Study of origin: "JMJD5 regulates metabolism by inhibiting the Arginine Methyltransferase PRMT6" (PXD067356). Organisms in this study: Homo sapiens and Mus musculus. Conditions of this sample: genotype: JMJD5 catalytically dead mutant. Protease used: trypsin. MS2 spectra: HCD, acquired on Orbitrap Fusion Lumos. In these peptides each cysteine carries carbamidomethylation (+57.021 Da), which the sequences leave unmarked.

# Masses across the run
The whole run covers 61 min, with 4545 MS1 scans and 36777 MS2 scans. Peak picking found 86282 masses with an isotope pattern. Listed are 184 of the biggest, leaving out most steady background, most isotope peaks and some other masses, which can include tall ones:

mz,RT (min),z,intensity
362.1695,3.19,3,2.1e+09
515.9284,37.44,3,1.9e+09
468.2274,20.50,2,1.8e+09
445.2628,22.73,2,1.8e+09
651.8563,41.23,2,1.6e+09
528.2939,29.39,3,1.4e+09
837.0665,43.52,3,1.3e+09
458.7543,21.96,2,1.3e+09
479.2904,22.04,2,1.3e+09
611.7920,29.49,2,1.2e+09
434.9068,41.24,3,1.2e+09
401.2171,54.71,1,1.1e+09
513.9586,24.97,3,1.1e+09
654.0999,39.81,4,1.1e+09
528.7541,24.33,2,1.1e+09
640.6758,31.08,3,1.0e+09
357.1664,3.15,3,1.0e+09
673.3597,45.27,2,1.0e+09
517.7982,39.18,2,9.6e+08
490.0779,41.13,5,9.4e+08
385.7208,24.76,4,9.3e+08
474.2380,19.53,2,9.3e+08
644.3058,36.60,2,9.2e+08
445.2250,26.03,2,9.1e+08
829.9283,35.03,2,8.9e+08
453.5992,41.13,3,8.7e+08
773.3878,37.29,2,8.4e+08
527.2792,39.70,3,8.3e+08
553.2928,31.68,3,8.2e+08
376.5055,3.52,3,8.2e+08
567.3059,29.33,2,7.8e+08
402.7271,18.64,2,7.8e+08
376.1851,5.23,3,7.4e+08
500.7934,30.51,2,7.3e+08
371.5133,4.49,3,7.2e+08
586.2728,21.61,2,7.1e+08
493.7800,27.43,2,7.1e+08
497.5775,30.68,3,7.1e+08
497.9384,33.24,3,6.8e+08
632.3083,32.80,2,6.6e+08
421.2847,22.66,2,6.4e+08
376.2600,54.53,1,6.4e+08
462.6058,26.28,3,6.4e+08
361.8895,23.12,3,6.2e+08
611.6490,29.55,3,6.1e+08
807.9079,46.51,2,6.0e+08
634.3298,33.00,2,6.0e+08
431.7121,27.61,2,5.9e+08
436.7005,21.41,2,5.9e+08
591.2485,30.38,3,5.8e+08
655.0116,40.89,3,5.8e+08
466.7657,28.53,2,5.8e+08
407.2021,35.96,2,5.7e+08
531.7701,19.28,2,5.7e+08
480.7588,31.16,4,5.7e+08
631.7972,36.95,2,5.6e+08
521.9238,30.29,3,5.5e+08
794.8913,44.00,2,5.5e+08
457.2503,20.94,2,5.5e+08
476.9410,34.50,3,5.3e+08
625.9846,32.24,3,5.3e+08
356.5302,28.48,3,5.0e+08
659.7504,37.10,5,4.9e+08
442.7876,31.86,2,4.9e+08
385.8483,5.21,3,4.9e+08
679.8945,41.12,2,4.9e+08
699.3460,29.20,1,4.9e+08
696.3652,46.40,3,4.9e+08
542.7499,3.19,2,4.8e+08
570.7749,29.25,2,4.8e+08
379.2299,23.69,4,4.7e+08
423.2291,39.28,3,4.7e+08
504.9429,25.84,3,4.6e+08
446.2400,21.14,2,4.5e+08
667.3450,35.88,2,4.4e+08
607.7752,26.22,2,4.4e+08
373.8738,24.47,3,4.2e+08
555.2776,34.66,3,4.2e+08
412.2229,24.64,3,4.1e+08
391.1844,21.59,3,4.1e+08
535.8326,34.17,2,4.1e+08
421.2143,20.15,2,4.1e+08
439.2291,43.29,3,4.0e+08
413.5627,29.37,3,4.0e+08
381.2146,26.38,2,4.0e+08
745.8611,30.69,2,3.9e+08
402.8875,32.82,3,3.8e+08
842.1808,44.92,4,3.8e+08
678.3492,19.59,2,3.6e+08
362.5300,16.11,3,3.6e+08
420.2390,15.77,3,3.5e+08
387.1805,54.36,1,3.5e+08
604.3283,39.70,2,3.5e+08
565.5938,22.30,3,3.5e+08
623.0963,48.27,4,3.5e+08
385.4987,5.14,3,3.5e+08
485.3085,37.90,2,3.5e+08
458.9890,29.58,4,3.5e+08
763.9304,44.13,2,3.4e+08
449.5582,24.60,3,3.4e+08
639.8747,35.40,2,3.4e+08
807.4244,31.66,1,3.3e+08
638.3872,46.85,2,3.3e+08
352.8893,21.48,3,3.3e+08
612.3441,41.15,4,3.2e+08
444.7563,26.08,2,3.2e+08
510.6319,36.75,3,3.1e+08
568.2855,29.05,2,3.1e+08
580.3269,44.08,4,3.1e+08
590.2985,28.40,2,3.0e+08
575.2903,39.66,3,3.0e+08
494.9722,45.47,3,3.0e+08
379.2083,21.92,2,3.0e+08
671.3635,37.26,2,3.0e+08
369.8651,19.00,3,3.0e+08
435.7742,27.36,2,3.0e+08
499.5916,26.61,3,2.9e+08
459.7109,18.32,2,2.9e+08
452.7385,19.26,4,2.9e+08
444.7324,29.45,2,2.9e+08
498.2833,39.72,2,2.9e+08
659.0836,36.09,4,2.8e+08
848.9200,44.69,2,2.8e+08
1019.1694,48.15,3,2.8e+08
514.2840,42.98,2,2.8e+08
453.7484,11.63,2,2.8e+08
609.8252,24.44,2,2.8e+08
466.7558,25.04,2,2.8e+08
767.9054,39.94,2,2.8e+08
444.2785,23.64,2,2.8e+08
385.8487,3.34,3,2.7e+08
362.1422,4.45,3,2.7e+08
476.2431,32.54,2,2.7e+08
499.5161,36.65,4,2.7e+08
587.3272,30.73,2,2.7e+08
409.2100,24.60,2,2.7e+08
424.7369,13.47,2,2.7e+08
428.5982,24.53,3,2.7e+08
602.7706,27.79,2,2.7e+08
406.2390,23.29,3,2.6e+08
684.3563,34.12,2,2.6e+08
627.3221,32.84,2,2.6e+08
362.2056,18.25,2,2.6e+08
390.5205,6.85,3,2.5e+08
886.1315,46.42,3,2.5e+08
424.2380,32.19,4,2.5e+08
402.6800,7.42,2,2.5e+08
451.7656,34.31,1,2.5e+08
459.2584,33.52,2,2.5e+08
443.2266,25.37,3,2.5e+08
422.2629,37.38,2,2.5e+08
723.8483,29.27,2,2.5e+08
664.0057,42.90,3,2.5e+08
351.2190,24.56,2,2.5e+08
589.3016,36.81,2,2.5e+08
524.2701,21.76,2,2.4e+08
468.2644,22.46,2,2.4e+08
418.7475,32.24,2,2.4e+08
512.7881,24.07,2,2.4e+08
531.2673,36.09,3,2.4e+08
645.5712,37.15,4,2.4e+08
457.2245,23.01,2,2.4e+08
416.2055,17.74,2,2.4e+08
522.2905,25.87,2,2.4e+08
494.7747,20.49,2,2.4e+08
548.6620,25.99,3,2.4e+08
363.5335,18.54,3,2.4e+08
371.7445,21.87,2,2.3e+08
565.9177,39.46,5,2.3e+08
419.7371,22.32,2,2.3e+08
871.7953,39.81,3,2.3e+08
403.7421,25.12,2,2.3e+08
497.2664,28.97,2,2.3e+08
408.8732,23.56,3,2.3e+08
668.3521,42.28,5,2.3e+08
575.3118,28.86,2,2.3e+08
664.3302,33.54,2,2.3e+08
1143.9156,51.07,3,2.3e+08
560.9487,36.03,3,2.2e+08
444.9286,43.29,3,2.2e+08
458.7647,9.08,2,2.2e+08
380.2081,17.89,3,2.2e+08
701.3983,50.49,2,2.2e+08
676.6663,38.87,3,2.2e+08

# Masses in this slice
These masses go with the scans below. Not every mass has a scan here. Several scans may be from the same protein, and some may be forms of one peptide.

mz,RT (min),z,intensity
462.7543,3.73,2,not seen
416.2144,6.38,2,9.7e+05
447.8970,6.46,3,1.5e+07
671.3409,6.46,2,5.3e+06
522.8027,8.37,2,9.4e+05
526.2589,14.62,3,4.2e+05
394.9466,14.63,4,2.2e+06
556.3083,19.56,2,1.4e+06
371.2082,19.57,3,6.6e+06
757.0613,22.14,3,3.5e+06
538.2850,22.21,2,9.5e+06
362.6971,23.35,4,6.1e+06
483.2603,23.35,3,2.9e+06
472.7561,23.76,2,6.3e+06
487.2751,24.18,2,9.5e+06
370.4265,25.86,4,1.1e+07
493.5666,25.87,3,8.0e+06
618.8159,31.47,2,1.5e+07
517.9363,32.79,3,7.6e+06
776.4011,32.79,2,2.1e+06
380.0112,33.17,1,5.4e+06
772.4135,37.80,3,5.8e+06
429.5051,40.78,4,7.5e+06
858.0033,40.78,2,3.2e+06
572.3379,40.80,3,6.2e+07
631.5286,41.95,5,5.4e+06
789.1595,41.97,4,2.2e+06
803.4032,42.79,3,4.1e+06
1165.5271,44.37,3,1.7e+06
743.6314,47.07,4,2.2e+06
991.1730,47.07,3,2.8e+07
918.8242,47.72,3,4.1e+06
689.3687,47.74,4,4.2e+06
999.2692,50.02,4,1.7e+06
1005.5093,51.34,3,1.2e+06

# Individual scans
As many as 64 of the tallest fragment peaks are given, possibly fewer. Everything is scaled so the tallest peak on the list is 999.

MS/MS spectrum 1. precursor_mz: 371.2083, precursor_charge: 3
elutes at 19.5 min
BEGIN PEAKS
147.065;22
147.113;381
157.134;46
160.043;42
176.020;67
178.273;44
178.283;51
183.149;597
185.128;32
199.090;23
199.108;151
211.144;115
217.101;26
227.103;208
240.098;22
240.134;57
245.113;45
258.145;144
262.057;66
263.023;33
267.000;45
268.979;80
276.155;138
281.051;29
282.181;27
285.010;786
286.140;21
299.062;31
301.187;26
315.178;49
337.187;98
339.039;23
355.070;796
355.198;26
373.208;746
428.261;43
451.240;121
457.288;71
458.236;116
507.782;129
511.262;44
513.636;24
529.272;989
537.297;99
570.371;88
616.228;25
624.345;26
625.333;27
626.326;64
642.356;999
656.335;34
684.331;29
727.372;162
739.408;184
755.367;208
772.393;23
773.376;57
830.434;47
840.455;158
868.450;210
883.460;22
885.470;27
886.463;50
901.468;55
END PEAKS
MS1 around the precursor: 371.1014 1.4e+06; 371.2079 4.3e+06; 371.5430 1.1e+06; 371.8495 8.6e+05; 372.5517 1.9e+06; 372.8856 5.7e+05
Peaks accounted for: y3 (373.208), a2 (183.149), y1 (147.113), b7 (739.408), y2-H2O (258.145), y2 (276.155), y9^2 (507.782), y8^2 (451.240), int. SRVD (458.236), b2 (211.144), y8 (901.468), int. ASR (315.178), y7 (830.434), int. LASR (428.261), b3 (282.181), y3-H2O (355.198), y8-H2O (883.460)
Proposed peptides:
#1 PLASRVDPEK: 99%
From: AT-rich interactive domain-containing protein 5B (ARID5B, Q14865)

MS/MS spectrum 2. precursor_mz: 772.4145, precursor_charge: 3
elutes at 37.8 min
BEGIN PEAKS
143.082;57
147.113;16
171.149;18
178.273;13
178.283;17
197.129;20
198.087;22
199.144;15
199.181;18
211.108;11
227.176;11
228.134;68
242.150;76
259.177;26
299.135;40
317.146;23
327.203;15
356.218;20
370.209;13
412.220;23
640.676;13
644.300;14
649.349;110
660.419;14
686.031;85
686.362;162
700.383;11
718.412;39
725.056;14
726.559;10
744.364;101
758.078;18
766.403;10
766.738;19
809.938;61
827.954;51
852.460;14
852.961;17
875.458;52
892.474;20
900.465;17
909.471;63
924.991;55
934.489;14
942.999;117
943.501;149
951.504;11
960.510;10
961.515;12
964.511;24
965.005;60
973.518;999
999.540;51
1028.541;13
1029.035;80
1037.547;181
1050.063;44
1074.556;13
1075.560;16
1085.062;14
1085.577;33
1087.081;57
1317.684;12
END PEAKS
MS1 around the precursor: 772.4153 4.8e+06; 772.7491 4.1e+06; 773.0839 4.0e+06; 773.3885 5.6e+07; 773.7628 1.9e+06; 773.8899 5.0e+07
Peaks accounted for: y18^2 (973.518), y19^2 (1037.547), int. PTSLRM (686.362), y18^3 (649.349), y19-NH3^2 (1029.035), b2 (242.150), int. VQ (228.134), y15^2 (809.938), y18-NH3^2 (965.005), b1 (143.082), y20^2 (1087.081), y17^2 (924.991), y16^2 (875.458), y18-H2O^2 (964.511), int. PV (197.129), prec-NH3^3 (766.738), y1 (147.113), b20^2 (1085.062), y20^3 (725.056), y19-H2O^2 (1028.541), b3 (370.209)
Proposed peptides:
#1 (+43.01)-VVQPVMPTSLRMTRSATQAAK: 40%
From: Disks large-associated protein 5 (DLGAP5, Q15398), if the peptide is right

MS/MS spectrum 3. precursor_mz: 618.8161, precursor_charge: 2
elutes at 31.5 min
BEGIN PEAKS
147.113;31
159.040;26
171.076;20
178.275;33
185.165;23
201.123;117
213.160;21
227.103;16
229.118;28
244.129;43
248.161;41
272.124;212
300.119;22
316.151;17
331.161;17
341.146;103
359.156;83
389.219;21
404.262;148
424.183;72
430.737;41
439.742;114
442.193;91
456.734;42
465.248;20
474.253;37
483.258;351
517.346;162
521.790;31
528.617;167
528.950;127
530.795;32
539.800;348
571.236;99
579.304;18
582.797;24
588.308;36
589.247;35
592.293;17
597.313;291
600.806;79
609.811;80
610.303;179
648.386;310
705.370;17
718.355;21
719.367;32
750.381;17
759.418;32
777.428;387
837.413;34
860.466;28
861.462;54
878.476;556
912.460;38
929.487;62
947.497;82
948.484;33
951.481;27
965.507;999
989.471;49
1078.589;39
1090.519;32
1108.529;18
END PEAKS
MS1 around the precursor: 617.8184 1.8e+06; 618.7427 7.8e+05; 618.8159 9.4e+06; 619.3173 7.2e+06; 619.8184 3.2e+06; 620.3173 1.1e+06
Peaks accounted for: y8 (965.507), y7 (878.476), y6 (777.428), y8^2 (483.258), y9^2 (539.800), y5 (648.386), b2 (272.124), prec-NH3^2 (610.303), y4 (517.346), y3 (404.262), int. IS (201.123), y7^2 (439.742), b3-H2O (341.146), b5-H2O (571.236), b4-H2O (442.193), b3 (359.156), y8-H2O (947.497), prec-H2O^2 (609.811), b8 (989.471), a2 (244.129), y7-H2O^2 (430.737), y2 (248.161), y9 (1078.589), y8-H2O^2 (474.253), b5 (589.247), y8-NH3 (948.484), y6-H2O (759.418), b9 (1090.519), y9-H2O^2 (530.795), y1 (147.113), y7-H2O (860.466), b1 (159.040), y6^2 (389.219), a3 (331.161)
Proposed peptides:
#1 (+43.01)-DISTEMIRTK: 85%
From: Disks large-associated protein 5 (DLGAP5, Q15398)

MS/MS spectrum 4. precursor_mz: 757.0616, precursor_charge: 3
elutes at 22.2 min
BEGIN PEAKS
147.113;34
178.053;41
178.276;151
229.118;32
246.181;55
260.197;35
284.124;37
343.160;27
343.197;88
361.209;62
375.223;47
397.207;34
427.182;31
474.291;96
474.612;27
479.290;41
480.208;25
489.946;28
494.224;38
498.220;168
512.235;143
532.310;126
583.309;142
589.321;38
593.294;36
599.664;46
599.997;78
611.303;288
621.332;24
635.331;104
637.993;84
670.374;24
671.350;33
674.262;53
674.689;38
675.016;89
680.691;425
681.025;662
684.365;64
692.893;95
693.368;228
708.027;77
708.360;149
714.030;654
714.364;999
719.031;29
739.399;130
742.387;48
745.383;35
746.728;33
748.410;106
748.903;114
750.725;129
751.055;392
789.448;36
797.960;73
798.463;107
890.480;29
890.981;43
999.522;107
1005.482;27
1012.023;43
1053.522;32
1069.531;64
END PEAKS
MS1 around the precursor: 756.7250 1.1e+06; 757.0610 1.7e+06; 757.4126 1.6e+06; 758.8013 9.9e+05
Peaks accounted for: y18^3 isotope (681.025), y18^3 (680.691), prec-NH3^3 (751.055), prec-H2O^3 (750.725), y14^2 isotope (798.463), y9 (999.522), b11^2 (635.331), y14^2 (797.960), y19-NH3^2 (1069.531), b6 (674.262), y18-NH3^2 (1012.023), y16-NH3^2 isotope (890.981), y14-NH3^2 (789.448), y1 (147.113), b2 (229.118), y16-NH3^2 (890.480), y19^3 (719.031), b3 (343.160), y12^2 (670.374)
Proposed peptides:
#1 IDNESDVRAIRPGPRQTSEK via the M+1 peak: 70%
From: Disks large-associated protein 5 (DLGAP5, Q15398), if the peptide is right

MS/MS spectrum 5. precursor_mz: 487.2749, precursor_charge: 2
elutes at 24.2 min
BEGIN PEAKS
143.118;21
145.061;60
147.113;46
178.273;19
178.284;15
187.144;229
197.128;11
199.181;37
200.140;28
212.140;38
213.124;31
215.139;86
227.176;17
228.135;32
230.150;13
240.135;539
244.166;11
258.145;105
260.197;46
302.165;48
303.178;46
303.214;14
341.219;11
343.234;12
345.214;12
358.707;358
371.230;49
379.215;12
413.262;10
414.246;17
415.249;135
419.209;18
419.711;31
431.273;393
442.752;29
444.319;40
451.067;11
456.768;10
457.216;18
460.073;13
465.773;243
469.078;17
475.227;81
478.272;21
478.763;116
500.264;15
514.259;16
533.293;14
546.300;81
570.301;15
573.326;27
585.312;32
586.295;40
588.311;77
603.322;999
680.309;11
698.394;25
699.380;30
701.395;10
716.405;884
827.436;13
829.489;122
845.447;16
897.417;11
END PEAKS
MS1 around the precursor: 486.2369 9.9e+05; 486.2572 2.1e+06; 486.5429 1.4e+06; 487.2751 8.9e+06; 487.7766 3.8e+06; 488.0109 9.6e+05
Peaks accounted for: y5 (603.322), y6 (716.405), b2-H2O (240.135), y3 (431.273), y6^2 (358.707), y7^2 (415.249), y7 (829.489), prec-NH3^2 (478.763), b2 (258.145), y4 (546.300), b1 (145.061), b3 (371.230), y5^2 (302.165), y1 (147.113), y5-NH3 (586.295), int. IL-CO (199.181), y5-H2O (585.312), y6-NH3 (699.380), y6-H2O (698.394), prec-H2O^2 (478.272), int. GDQR (457.216), int. IL (227.176), y3-NH3 (414.246), y2 (303.214), b7 (827.436), a2 (230.150), a3 (343.234), y3-H2O (413.262)
Proposed peptides:
#1 (+43.01)-TILGDQRK: 90%
From: Disks large-associated protein 5 (DLGAP5, Q15398)

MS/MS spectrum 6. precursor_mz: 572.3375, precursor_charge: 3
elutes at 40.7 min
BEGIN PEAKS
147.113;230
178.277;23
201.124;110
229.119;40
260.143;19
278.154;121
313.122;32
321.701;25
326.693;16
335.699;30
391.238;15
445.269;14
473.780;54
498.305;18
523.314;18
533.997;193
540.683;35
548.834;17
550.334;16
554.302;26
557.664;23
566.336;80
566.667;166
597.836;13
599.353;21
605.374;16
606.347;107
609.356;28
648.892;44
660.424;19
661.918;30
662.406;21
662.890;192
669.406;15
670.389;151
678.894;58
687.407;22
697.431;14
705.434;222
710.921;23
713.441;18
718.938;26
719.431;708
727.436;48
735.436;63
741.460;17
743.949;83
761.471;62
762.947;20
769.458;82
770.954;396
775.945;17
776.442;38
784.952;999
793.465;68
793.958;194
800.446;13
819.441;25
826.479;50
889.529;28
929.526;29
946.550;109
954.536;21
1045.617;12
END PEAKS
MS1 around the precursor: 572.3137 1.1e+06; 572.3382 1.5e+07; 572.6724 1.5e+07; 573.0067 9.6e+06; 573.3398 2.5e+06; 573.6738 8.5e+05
Peaks accounted for: b14^2 (784.952), b13^2 (719.431), y1 (147.113), y14^3 (533.997), b12^2 (662.890), prec-NH3^3 (566.667), b6 (670.389), y2 (278.154), a2 (201.124), y8 (946.550), b11^2 (606.347), y13^2 (743.949), b7 (769.458), prec-H2O^3 (566.336), y13-NH3^2 (735.436), y6 (761.471), y12-NH3^2 (678.894), y8^2 (473.780), b8 (826.479), b2 (229.119), b14-NH3^2 (776.442), b6^2 (335.699), y8-NH3 (929.526), y7 (889.529), y11^2 (609.356), b13-NH3^2 (710.921), y12^2 (687.407), b5 (599.353), b9 (954.536), y5 (660.424), y2-H2O (260.143), y9^2 (523.314), b4 (498.305), b14-H2O^2 (775.945), a7 (741.460), b6-H2O^2 (326.693), y3 (391.238), y7^2 (445.269), b11-NH3^2 (597.836), y9 (1045.617)
Proposed peptides:
#1 DLIRTAVGQTRLLMK: 99%
From: Disks large-associated protein 5 (DLGAP5, Q15398)

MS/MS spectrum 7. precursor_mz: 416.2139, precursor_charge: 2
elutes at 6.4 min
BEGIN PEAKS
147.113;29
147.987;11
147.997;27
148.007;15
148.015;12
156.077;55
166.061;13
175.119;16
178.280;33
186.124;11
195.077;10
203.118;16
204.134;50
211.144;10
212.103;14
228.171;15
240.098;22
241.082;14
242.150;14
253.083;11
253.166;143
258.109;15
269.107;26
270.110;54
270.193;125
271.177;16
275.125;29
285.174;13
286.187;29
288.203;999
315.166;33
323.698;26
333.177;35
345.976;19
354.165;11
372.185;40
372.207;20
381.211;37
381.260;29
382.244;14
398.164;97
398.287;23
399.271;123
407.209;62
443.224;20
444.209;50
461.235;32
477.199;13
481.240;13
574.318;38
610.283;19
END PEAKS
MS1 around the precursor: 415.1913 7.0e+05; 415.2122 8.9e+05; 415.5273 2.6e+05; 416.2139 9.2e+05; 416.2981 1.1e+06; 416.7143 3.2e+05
Peaks accounted for: prec-H2O^2 (407.209), y4-NH3 (444.209), y2 (204.134), y5 (574.318), y3 (333.177), y3-H2O (315.166), y4 (461.235), y1 (147.113), b2-H2O (240.098), y4-H2O (443.224), b5-H2O (610.283), b2 (258.109), b2-NH3 (241.082), b4-H2O (481.240), b3-NH3 (354.165), y2-H2O (186.124)
Proposed peptides:
#1 QEIQEGK: 99%
From: AT-rich interactive domain-containing protein 5B (ARID5B, Q14865) (or a close relative)

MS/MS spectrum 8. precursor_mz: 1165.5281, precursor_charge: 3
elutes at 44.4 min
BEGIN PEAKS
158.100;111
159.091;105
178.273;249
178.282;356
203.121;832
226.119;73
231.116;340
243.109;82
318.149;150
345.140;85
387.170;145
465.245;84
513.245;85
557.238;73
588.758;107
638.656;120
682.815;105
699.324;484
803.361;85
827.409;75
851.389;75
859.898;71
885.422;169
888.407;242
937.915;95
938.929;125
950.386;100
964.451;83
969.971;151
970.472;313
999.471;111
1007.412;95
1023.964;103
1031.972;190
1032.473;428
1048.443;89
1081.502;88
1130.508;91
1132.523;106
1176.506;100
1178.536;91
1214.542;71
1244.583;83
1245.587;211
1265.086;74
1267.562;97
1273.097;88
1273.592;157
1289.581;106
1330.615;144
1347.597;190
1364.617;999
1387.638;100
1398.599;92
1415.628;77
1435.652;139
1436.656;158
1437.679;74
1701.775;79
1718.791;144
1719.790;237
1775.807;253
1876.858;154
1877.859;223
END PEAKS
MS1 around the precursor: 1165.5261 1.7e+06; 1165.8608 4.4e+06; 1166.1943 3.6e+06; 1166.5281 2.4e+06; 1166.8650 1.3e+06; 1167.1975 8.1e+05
Peaks accounted for: y12 (1364.617), a2 (203.121), y6 (699.324), y18^2 isotope (1032.473), b2 (231.116), y16 (1775.807), y16^2 (888.407), y15 isotope (1719.790), y17 isotope (1877.859), y12-NH3 (1347.597), y18^2 (1031.972), y8 (885.422), y13 isotope (1436.656), y23^2 isotope (1273.592), y17 (1876.858), b3 (318.149), b4-H2O (387.170), y15 (1718.791), y13 (1435.652), y17^2 (938.929), y9 (999.471), imm. W (159.091), y12^2 (682.815), b9 (950.386), y11 (1267.562), b10 (1007.412), y10 (1130.508), y19^2 (1081.502), y23^2 (1273.097), int. TEN (345.140), y22^2 (1244.583), int. NQ (243.109), b16-H2O (1701.775), b14-NH3 (1415.628), y15-NH3^2 (851.389), y10-NH3^2 (557.238), int. PQ (226.119), y15^2 (859.898)
Proposed peptides:
#1 MVSSSTENNGPQTVWTGPWAPHMNSVHMNQLG: 99%
From: Ankyrin repeat domain-containing protein 17 (ANKRD17, O75179)

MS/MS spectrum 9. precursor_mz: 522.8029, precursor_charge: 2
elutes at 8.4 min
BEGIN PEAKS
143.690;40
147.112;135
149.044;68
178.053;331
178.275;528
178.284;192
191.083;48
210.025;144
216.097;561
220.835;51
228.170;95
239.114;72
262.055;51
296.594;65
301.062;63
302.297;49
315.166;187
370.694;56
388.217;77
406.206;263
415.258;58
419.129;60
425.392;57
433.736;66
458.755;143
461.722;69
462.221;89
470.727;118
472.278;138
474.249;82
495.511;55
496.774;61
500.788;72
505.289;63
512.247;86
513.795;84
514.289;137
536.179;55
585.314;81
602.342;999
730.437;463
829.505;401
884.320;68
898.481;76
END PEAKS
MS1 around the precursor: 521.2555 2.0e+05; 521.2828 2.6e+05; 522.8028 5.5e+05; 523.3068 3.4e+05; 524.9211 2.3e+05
Peaks accounted for: y5 (602.342), b2 (216.097), y6 (730.437), y7 (829.505), b3 (315.166), y8^2 (472.278), prec-NH3^2 (514.289), y1 (147.112), int. VK (228.170), prec-H2O^2 (513.795), y5-NH3 (585.314), y4 (505.289), y7^2 (415.258)
Proposed peptides:
#1 TNVKPRAMK: 99%
From: Disks large-associated protein 5 (DLGAP5, Q15398)

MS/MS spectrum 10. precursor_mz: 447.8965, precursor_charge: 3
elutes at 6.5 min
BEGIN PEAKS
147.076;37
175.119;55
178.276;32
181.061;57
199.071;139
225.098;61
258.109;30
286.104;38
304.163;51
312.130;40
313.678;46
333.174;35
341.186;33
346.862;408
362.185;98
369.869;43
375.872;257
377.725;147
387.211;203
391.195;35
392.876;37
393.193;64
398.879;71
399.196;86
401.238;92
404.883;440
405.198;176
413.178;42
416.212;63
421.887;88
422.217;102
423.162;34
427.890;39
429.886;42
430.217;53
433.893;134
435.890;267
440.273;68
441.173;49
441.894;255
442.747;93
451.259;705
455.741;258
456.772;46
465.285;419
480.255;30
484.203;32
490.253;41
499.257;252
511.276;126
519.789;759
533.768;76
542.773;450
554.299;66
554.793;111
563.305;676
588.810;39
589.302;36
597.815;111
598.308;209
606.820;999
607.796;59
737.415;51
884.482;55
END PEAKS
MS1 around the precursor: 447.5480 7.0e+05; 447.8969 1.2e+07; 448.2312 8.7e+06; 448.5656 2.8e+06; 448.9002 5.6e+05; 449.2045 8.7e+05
Peaks accounted for: y10^2 (606.820), y8^2 (519.789), y7^2 (451.259), y9^2 (563.305), y10^3 (404.883), y8^3 (346.862), y9^3 (375.872), prec-H2O^3 (441.894), y10-NH3^2 (598.308), y6^2 (377.725), b2-H2O (199.071), y8-NH3^2 (511.276), y9-NH3^2 (554.793), y10-H2O^2 (597.815), y7-NH3^2 (442.747), y3 (440.273), y9-H2O^2 (554.299), int. SH (225.098), y7-NH3 (884.482), y6-NH3 (737.415), b4 (441.173), a4 (413.178), int. SSH (312.130), b3-H2O (286.104), b4-H2O (423.162)
Proposed peptides:
#1 (+42.01)-SSSHFASRHRK: 99%
From: Disks large-associated protein 5 (DLGAP5, Q15398)

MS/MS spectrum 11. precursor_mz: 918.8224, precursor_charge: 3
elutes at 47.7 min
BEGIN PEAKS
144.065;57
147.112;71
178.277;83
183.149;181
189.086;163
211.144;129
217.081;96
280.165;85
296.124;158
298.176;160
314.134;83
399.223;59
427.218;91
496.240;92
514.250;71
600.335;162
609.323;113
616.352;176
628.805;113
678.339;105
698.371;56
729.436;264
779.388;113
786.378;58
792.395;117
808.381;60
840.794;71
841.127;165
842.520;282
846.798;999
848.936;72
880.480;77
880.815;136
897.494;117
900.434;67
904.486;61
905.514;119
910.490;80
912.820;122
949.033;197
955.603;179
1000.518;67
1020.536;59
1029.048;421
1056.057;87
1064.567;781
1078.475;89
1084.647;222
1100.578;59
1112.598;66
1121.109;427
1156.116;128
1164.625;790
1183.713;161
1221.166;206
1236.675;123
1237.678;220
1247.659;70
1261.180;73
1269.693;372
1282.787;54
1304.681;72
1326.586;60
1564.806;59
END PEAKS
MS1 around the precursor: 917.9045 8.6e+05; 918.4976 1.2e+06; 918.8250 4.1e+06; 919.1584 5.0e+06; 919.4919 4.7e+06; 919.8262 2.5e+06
Peaks accounted for: y24^3 (846.798), y22^2 (1164.625), y20^2 (1064.567), y21^2 (1121.109), y19^2 (1029.048), y24^2 (1269.693), y8 (842.520), y7 (729.436), y10 (1084.647), y23^2 (1221.166), y18^2 (949.033), int. PL-CO (183.149), y9 (955.603), y6 (616.352), a2 (189.086), y11 (1183.713), int. PLS (298.176), b3-H2O (296.124), y25^3 isotope (880.815), int. PL (211.144), y22-NH3^2 (1156.116), prec-H2O^3 (912.820), y17^2 (905.514), b6-H2O (609.323), b2 (217.081), b5-H2O (496.240), b4 (427.218), y20-NH3^2 (1056.057), int. PLS-H2O (280.165), b3 (314.134), y25^3 (880.480), y24-NH3^2 (1261.180), b25^2 (1304.681), b5 (514.250), y1 (147.112), b24^2 (1247.659), b17^2 (900.434), y21-NH3^2 (1112.598), y19-NH3^2 (1020.536), a4 (399.223), b15^2 (786.378), b7 (698.371), y12 (1282.787)
Proposed peptides:
#1 DTPLSLACSGGRQEVVELLLARGANK: 99%
From: Ankyrin repeat domain-containing protein 17 (ANKRD17, O75179)

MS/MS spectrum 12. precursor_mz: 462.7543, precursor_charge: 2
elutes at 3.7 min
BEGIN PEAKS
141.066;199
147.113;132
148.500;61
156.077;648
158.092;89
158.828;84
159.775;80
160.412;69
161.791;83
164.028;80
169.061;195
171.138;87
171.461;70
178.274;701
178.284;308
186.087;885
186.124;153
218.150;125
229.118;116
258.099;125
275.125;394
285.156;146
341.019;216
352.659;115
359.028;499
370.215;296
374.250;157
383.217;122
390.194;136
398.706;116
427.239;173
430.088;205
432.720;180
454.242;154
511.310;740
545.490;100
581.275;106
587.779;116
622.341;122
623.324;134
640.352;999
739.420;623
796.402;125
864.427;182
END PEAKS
Peaks accounted for: y5 (640.352), b2 (186.087), y4 (511.310), y6 (739.420), y6^2 (370.215), b2-NH3 (169.061), y7^2 (427.239), y3 (374.250), prec-NH3^2 (454.242), b3 (285.156), y5-NH3 (623.324), y1 (147.113), y2 (218.150), y5-H2O (622.341), int. VE (229.118), a2 (158.092)
Proposed peptides:
#1 ANVEHRAK: 99%
From: Ankyrin repeat domain-containing protein 17 (ANKRD17, O75179) (or a close relative)

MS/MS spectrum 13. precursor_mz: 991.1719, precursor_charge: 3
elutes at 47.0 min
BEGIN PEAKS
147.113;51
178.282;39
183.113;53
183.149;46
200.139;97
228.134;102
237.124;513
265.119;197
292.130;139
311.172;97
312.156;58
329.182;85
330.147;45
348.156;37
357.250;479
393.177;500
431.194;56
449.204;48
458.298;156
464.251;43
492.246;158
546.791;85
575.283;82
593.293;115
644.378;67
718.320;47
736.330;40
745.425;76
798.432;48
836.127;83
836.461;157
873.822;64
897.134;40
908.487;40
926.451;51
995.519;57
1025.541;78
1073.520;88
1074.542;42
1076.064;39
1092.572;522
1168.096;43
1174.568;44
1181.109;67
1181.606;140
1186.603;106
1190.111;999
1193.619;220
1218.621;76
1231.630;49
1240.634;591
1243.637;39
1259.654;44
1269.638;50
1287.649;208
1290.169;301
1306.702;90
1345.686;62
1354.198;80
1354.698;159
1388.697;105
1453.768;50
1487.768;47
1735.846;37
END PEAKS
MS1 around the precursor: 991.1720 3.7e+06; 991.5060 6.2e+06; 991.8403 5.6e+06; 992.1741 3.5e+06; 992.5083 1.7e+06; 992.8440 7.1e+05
Peaks accounted for: y21^2 (1190.111), y22^2 (1240.634), y9 (1092.572), a2 (237.124), b3 (393.177), y3 (357.250), y23^2 (1290.169), y10 (1193.619), b2 (265.119), y24^2 isotope (1354.698), b4 (492.246), y4 (458.298), y21-NH3^2 (1181.606), int. YQ (292.130), b5 (593.293), int. QV (228.134), int. QV-CO (200.139), int. QVT-H2O (311.172), y11 (1306.702), int. QVT (329.182), y9^2 (546.791), b5-H2O (575.283), y24^2 (1354.198), y18^2 (1025.541), y6 (745.425), y21-H2O^2 (1181.109), y5 (644.378), y24-NH3^2 (1345.686), y8 (995.519), int. TPMT (431.194), y1 (147.113), y12 (1453.768), y22-H2O^2 (1231.630), int. TPSY (449.204), int. TPM (330.147), a4 (464.251), y7 (908.487), int. PSYTWT (736.330), y19^2 (1076.064), int. PSY (348.156)
Proposed peptides:
#1 TYQVTPMTPRSANAFLTPSYTWTPLK: 99%
From: Disks large-associated protein 5 (DLGAP5, Q15398)

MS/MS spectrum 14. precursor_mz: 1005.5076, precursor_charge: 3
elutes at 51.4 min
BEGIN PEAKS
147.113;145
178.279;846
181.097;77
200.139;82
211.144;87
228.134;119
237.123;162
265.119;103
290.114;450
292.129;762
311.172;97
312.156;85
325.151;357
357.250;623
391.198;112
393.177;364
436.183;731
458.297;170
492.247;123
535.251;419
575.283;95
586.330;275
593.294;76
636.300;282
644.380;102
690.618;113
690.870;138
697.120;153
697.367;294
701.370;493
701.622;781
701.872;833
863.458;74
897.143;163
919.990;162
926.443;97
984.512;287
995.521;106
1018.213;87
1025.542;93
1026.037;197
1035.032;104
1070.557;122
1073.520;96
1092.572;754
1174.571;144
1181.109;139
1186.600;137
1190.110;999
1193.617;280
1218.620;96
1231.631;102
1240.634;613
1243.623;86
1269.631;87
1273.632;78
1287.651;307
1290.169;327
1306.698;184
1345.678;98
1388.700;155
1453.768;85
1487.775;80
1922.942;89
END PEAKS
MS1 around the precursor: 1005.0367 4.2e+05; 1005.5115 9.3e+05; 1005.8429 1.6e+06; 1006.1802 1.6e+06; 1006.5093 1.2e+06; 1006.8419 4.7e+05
Relative to scan 13, this peptide measures about 43.01 Da heavier. Recurring here: scan 13's y9, y10, y11, y12, y18^2, y21^2, y22^2 and y23^2. Shifted by that mass: scan 13's b3 to 436.183, b4 to 535.251, b5 to 636.300.
Peaks accounted for: y21^2 (1190.110), int. YQ (292.129), y9 (1092.572), b3 (436.183), y3 (357.250), y22^2 (1240.634), b2-H2O (290.114), b4 (535.251), y23^2 (1290.169), b5 (636.300), y10 (1193.617), y18^2 isotope (1026.037), y11 (1306.698), y4 (458.297), int. YT-CO (237.123), y1 (147.113), y21-H2O^2 (1181.109), int. YQVT (492.247), int. QV (228.134), int. YQV (391.198), y8 (995.521), int. YT (265.119), y5 (644.380), y22-H2O^2 (1231.631), y24-NH3^2 (1345.678), y18^2 (1025.542), b17 (1922.942), int. PL (211.144), y12 (1453.768), int. QV-CO (200.139)
Proposed peptides:
#1 (+43.01)-TYQVTPMTPRSANAFLTPSYTWTPLK: 90%
From: Disks large-associated protein 5 (DLGAP5, Q15398)

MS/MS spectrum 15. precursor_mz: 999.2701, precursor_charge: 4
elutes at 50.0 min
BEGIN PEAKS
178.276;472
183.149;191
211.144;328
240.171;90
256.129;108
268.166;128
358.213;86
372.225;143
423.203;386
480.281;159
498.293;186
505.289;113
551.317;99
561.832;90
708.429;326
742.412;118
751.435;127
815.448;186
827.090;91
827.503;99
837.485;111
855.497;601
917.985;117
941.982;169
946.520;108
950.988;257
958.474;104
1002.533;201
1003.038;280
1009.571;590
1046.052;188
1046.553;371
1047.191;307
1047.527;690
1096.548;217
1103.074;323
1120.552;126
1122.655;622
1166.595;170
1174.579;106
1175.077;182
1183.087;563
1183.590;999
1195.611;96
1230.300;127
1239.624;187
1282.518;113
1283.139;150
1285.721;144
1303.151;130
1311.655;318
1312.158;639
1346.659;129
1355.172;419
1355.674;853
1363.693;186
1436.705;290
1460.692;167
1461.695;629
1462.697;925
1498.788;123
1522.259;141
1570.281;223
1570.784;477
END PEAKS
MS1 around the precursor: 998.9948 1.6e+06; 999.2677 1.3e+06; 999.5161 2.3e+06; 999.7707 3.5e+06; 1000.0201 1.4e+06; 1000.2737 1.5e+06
Peaks accounted for: y21^2 isotope (1183.590), y25^2 isotope (1355.674), y29^3 isotope (1047.527), y24^2 isotope (1312.158), b11 (1122.655), b8 (855.497), b10 (1009.571), y21^2 (1183.087), y29^2 isotope (1570.784), y25^2 (1355.172), y19^2 isotope (1046.553), b2 (211.144), b7 (708.429), y20^2 (1103.074), y24^2 (1311.655), y29^3 (1047.191), y26^2 (1436.705), y18^2 isotope (1003.038), y29^2 (1570.281), y18^2 (1002.533), a2 (183.149), y19^2 (1046.052), y22^2 (1239.624), b5 (498.293), y12 (1363.693), y21-NH3^2 isotope (1175.077), b5-H2O (480.281), y23^2 (1283.139), b12 (1285.721), y24-NH3^2 (1303.151), int. PGL (268.166), y6 (751.435), b15-H2O (1498.788), b8-H2O (837.485), y21-NH3^2 (1174.579), y4 (551.317), a8 (827.503), y10 (1195.611), int. PIF (358.213)
Proposed peptides:
#1 LPLSSPIFPGLYSGSLCNSGLNSRLPAGYSHSLQYLK: 95%
From: AT-rich interactive domain-containing protein 5B (ARID5B, Q14865)

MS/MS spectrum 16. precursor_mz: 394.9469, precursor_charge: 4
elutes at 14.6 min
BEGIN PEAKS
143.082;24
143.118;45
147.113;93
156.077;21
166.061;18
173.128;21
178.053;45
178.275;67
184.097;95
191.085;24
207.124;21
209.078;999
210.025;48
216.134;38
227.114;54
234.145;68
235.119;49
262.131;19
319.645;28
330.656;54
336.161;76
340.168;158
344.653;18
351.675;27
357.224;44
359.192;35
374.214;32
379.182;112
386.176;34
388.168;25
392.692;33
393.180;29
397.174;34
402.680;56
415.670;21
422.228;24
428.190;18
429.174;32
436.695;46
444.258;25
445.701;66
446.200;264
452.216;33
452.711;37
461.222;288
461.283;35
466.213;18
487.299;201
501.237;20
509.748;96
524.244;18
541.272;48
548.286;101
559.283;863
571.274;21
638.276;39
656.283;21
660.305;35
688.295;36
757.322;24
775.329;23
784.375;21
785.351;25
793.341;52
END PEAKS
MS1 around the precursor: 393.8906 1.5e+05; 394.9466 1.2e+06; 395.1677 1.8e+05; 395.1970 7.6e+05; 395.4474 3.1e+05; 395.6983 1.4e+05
Peaks accounted for: b5 (559.283), y7^2 (461.222), int. SRSD (446.200), y8^3 (340.168), y8^2 (509.748), y1 (147.113), y2 (234.145), b5-H2O (541.272), b3 (357.224), y2-H2O (216.134), y7-NH3^2 (452.711), y6^2 (392.692), y7-H2O^2 (452.216), b4 (444.258), int. PHRCSF (785.351), a2 (173.128), y6 (784.375), y8-NH3^2 (501.237), y6^3 (262.131)
Proposed peptides:
#1 LSRSDPHRCSFSK: 99%
From: AT-rich interactive domain-containing protein 5B (ARID5B, Q14865)

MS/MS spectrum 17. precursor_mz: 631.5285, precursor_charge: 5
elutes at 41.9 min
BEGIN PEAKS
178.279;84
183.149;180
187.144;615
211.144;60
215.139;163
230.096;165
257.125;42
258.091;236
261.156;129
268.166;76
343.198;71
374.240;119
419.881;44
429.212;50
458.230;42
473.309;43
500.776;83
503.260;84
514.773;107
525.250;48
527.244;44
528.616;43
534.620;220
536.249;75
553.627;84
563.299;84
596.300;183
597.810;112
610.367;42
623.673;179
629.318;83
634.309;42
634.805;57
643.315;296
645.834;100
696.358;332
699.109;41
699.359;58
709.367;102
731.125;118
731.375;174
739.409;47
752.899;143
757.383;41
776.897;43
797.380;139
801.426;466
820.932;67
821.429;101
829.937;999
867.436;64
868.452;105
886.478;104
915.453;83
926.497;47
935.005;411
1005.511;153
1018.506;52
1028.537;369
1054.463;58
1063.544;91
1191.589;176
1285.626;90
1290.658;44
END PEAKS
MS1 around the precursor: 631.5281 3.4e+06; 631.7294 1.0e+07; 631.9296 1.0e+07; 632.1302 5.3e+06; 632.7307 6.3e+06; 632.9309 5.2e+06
Peaks accounted for: y14^2 (829.937), a2 (187.144), y13^2 (801.426), y16^2 (935.005), b9 (1028.537), y11^2 (696.358), b11^2 (643.315), int. PC (258.091), y13^3 (534.620), y9^2 (596.300), int. LP-CO (183.149), y16^3 (623.673), y9 (1191.589), int. PC-CO (230.096), b2 (215.139), y8 (1005.511), y12^2 (752.899), y2 (261.156), y3 (374.240), b9^2 (514.773), y7 (868.452), y15^2 (886.478), y18^3 (709.367), y14-NH3^2 (821.429), y10^2 (645.834), y18^2 (1063.544), b11 (1285.626), y8^2 (503.260), y14^3 (553.627), b10^2 (563.299), b8 (915.453), int. PLG (268.166), b3 (343.198), y14-H2O^2 (820.932), int. LP (211.144), b11-NH3^2 (634.805), int. PCPLG (525.250), y6 (739.409), y16-NH3^2 (926.497), y10 (1290.658), y4 (473.309), b14^2 (776.897), y5 (610.367), b8^2 (458.230), b11-H2O^2 (634.309), int. QQ (257.125)
Proposed peptides:
#1 TIQQDSNKLPCPLGPLTVWHEEHVLNK: 99%
From: Disks large-associated protein 5 (DLGAP5, Q15398)

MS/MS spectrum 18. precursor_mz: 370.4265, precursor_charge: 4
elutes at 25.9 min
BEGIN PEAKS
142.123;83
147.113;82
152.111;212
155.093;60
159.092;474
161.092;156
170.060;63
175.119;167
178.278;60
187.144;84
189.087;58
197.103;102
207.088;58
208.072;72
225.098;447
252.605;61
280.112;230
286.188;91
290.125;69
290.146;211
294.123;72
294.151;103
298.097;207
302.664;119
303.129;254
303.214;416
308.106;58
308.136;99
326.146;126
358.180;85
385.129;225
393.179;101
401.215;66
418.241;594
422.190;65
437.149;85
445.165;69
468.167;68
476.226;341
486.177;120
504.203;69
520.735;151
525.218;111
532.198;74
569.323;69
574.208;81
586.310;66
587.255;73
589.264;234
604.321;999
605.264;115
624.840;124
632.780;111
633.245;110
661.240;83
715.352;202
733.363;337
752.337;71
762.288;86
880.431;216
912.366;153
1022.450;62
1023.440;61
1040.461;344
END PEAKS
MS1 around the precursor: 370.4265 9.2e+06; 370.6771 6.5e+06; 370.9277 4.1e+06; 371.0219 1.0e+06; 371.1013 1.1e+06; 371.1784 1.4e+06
Peaks accounted for: y4 (604.321), y3 (418.241), imm. W (159.092), int. SH (225.098), y2 (303.214), y7 (1040.461), y5 (733.363), y8^2 (589.264), int. CF-CO (280.112), int. SHC (385.129), y6 (880.431), y2^2 (152.111), int. HC (298.097), y5-H2O (715.352), int. TS-CO (161.092), y7^2 (520.735), int. TSH (326.146), int. TSHC (486.177), y4^2 (302.664), y9^2 (632.780), y6^3 (294.151), int. SH-CO (197.103), y8^3 (393.179), int. TSH-H2O (308.136), y2-NH3 (286.188), y5-H2O^2 (358.180), int. CFE (437.149), a2 (187.144), y1 (147.113), int. HCFE (574.208), int. SHCF (532.198), int. EWDR (587.255), int. HCF (445.165), y4-H2O (586.310), y3-NH3 (401.215), y9^3 (422.190), y7-H2O (1022.450), y7-NH3 (1023.440), int. SH-H2O (207.088), int. TS (189.087), int. CF (308.106)
Proposed peptides:
#1 LTSHCFEWDRK: 99%
From: Disks large-associated protein 5 (DLGAP5, Q15398)

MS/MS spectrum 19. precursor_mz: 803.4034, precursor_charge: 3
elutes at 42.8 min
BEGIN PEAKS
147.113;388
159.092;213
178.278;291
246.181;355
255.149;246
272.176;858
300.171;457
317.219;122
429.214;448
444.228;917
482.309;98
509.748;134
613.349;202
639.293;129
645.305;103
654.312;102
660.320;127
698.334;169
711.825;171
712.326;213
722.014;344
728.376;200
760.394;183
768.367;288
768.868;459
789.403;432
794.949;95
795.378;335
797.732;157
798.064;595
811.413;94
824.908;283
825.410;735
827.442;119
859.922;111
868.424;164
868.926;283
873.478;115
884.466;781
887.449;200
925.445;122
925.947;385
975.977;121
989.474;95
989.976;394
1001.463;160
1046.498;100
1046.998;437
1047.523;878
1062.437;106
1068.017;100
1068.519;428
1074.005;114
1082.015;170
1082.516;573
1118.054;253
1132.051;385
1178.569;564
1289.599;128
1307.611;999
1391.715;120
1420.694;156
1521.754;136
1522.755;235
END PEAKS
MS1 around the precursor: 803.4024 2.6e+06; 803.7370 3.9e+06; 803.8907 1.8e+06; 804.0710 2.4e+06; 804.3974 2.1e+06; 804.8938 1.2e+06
Peaks accounted for: b7^2 (444.228), b12^2 isotope (768.868), y1 (147.113), y2 (246.181), b12^2 (768.367), b13^2 (824.908), b14^2 isotope (868.926), y13 isotope (1522.755), b11^2 isotope (712.326), b7 (887.449), y7 (760.394), b11^2 (711.825), b18^2 (1082.015), b14^2 (868.424), b8-NH3 (1001.463), prec-NH3^3 (797.732), y13 (1521.754), b8^2 (509.748), y3 (317.219), b15^2 (925.445), y8 (873.478), b17^2 (1046.498), b16^2 (989.474)
Proposed peptides:
#1 (+43.01)-VGRYRPDMPCFLLSNQNAVK: 50%
From: Disks large-associated protein 5 (DLGAP5, Q15398), if the peptide is right

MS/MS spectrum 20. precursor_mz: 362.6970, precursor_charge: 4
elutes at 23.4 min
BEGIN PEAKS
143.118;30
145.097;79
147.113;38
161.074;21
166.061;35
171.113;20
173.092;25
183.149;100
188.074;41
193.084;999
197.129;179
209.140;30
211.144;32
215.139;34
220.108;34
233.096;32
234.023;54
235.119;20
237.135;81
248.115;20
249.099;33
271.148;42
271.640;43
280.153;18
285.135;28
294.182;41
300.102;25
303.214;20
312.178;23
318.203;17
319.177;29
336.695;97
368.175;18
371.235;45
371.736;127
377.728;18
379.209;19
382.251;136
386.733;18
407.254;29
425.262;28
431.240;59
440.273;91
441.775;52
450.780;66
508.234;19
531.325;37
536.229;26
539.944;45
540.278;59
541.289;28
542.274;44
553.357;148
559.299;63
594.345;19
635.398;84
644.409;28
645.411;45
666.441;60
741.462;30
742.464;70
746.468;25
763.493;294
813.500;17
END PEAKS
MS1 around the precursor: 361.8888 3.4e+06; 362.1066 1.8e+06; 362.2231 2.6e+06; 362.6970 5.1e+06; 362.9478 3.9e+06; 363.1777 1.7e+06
Peaks accounted for: y6 (763.493), y4 (553.357), y6^2 (382.251), y3 (440.273), y7^2 (450.780), y5 (666.441), y1 (147.113), a2 (233.096), int. LHR (407.254), y6-NH3 (746.468), b3-H2O (300.102), y2 (303.214), y10^2 (594.345), int. MVH (368.175)
Proposed peptides:
#1 MEGMVHPILHRK: 99%
From: AT-rich interactive domain-containing protein 5B (ARID5B, Q14865)

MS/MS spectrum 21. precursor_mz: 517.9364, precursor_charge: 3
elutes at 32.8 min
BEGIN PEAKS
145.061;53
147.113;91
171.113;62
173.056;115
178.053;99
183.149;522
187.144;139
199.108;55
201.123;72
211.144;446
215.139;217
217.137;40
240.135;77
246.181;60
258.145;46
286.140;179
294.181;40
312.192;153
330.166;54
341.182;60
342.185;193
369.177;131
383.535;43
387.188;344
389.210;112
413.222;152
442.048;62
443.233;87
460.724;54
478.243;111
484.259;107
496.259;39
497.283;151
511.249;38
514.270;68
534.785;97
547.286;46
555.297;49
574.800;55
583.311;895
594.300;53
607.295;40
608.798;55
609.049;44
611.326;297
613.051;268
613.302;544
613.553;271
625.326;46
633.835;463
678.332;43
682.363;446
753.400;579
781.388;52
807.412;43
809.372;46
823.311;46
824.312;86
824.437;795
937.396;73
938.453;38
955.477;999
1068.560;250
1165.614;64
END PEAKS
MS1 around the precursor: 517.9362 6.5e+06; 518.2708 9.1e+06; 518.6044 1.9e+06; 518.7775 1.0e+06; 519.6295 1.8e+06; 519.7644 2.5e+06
Peaks accounted for: y10 (955.477), y12^2 (583.311), y9 (824.437), y8 (753.400), int. PL-CO (183.149), y13^2 (633.835), y7 (682.363), int. PL (211.144), b4 (387.188), y6 (611.326), y11 (1068.560), int. IT (215.139), int. PLM (342.185), b3 (286.140), int. ITP (312.192), int. PLMA (413.222), y5 (497.283), int. IT-CO (187.144), b4-H2O (369.177), b2 (173.056), y10^2 (478.243), int. PLMAA (484.259), y11^2 (534.785), y1 (147.113), int. TPLM (443.233), y12 (1165.614), int. TP-CO (171.113), y2 (246.181), int. TP (199.108), y12-NH3^2 (574.800), int. DIT (330.166), a2 (145.061), y6-NH3 (594.300), b8-H2O (781.388), int. PLMAAA (555.297), a3 (258.145), y13-NH3^2 (625.326), y9-NH3 (807.412), int. ITP-H2O (294.181), y10-NH3 (938.453)
Proposed peptides:
#1 GDITPLMAAANGGHVK: 99%
From: Ankyrin repeat domain-containing protein 17 (ANKRD17, O75179)

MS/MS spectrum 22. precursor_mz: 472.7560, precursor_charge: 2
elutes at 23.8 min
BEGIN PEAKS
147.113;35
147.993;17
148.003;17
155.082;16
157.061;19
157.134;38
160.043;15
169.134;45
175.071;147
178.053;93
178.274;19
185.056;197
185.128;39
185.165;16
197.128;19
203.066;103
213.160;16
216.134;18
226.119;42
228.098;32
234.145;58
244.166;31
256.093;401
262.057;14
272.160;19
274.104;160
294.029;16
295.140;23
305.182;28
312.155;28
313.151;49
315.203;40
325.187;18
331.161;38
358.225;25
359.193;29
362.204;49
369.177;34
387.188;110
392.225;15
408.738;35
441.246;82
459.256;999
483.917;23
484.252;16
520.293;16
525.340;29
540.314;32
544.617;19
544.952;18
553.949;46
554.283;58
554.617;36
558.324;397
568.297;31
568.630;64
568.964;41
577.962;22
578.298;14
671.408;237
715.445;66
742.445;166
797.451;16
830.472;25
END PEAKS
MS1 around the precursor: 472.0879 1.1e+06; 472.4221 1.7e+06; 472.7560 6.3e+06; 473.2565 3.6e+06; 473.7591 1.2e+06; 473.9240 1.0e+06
Peaks accounted for: y5 (459.256), b3-H2O (256.093), y6 (558.324), y7 (671.408), b2-H2O (185.056), y8 (742.445), b3 (274.104), a2 (175.071), b4 (387.188), b2 (203.066), y5-H2O (441.246), y2 (234.145), y4 (362.204), int. PGAS (313.151), int. VP-CO (169.134), int. PGA (226.119), int. AL (185.128), int. AL-CO (157.134), y1 (147.113), b4-H2O (369.177), y6-H2O (540.314), a4 (359.193), y3 (305.182), int. VP (197.128), int. SAL (272.160), int. VPGA (325.187), y2-H2O (216.134), int. LV (213.160), int. LV-CO (185.165), int. PG (155.082)
Proposed peptides:
#1 DSALVPGASK: 99%
From: AT-rich interactive domain-containing protein 5B (ARID5B, Q14865)

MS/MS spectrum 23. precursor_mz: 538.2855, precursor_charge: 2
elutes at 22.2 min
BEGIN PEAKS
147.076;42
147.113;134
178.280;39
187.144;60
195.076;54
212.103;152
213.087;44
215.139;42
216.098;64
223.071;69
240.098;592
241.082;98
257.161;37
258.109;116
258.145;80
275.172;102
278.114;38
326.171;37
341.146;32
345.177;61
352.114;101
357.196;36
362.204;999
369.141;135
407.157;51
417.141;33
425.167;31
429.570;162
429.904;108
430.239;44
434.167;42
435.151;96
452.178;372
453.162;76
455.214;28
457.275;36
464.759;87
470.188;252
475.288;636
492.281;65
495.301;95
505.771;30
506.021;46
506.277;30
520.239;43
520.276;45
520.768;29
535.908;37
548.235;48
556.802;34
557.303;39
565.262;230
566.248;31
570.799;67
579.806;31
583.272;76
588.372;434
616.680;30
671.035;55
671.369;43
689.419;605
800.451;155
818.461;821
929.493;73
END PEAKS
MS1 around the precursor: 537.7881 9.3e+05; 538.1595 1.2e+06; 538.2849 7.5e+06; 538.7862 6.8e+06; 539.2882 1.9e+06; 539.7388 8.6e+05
Peaks accounted for: y3 (362.204), y7 (818.461), y4 (475.288), y6 (689.419), b2-H2O (240.098), y5 (588.372), b4-H2O (470.188), y7-H2O (800.451), b3-H2O (369.141), y1 (147.113), b2 (258.109), y2 (275.172), b2-NH3 (241.082), y8-H2O^2 (464.759), y2-NH3 (258.145), b5-H2O (583.272), y8-NH3 (929.493), int. SQ (216.098), y3-NH3 (345.177), int. TL-CO (187.144), int. TL (215.139), y2-H2O (257.161), y4-H2O (457.275)
Proposed peptides:
#1 EQETLISQK: 99%
From: AT-rich interactive domain-containing protein 5B (ARID5B, Q14865)

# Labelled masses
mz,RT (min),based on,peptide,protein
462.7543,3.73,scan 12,ANVEHRAK,ANKRD17 (or a close relative)
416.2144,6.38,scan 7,QEIQEGK,ARID5B (or a close relative)
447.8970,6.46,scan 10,(+42.01)-SSSHFASRHRK,DLGAP5
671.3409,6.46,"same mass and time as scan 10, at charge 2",(+42.01)-SSSHFASRHRK,DLGAP5
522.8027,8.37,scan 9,TNVKPRAMK,DLGAP5
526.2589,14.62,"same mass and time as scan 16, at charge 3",LSRSDPHRCSFSK,ARID5B
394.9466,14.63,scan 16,LSRSDPHRCSFSK,ARID5B
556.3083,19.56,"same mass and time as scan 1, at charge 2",PLASRVDPEK,ARID5B
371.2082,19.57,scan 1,PLASRVDPEK,ARID5B
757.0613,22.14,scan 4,IDNESDVRAIRPGPRQTSEK via the M+1 peak (uncertain),"DLGAP5, if the peptide is right"
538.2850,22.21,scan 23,EQETLISQK,ARID5B
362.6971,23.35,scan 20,MEGMVHPILHRK,ARID5B
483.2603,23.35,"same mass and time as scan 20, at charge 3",MEGMVHPILHRK,ARID5B
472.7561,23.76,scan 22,DSALVPGASK,ARID5B
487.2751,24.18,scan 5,(+43.01)-TILGDQRK,DLGAP5
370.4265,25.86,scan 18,LTSHCFEWDRK,DLGAP5
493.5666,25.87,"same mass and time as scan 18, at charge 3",LTSHCFEWDRK,DLGAP5
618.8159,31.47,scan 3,(+43.01)-DISTEMIRTK,DLGAP5
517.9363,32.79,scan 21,GDITPLMAAANGGHVK,ANKRD17
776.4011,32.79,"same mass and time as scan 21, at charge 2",GDITPLMAAANGGHVK,ANKRD17
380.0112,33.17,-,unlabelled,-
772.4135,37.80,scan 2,(+43.01)-VVQPVMPTSLRMTRSATQAAK (only a guess),"DLGAP5, if the peptide is right"
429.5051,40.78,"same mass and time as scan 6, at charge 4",DLIRTAVGQTRLLMK,DLGAP5
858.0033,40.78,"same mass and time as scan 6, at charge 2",DLIRTAVGQTRLLMK,DLGAP5
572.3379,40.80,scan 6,DLIRTAVGQTRLLMK,DLGAP5
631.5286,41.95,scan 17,TIQQDSNKLPCPLGPLTVWHEEHVLNK,DLGAP5
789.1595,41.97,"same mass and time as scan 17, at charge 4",TIQQDSNKLPCPLGPLTVWHEEHVLNK,DLGAP5
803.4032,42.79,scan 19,(+43.01)-VGRYRPDMPCFLLSNQNAVK (uncertain),"DLGAP5, if the peptide is right"
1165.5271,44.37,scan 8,MVSSSTENNGPQTVWTGPWAPHMNSVHMNQLG,ANKRD17
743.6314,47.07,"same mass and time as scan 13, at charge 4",TYQVTPMTPRSANAFLTPSYTWTPLK,DLGAP5
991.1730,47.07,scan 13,TYQVTPMTPRSANAFLTPSYTWTPLK,DLGAP5
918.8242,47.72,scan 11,DTPLSLACSGGRQEVVELLLARGANK,ANKRD17
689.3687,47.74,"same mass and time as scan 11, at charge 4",DTPLSLACSGGRQEVVELLLARGANK,ANKRD17
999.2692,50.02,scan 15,LPLSSPIFPGLYSGSLCNSGLNSRLPAGYSHSLQYLK,ARID5B
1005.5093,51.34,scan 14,(+43.01)-TYQVTPMTPRSANAFLTPSYTWTPLK,DLGAP5

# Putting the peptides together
- Scans 1, 7, 15, 16, 20, 22 and 23: 7 peptides of AT-rich interactive domain-containing protein 5B (ARID5B, Q14865). These scans cover residues 474-482, 507-516, 552-561, 778-790, 804-810, 989-1000 and 1071-1107 of its 1188 residues. 1 of the peptides could also come from a close relative.
- Scans 3, 5, 6, 9, 10, 13, 14, 17 and 18: 8 peptides of Disks large-associated protein 5 (DLGAP5, Q15398). These scans cover residues 2-22, 75-91, 322-347, 371-397, 444-454 and 465-479 of its 846 residues. Scans 2, 4 and 19 may belong here too.
- Scans 8, 11, 12 and 21: 4 peptides of Ankyrin repeat domain-containing protein 17 (ANKRD17, O75179). These scans cover residues 300-315, 1151-1176, 1276-1283 and 2572-2603 of its 2603 residues. 1 of the peptides could also come from a close relative.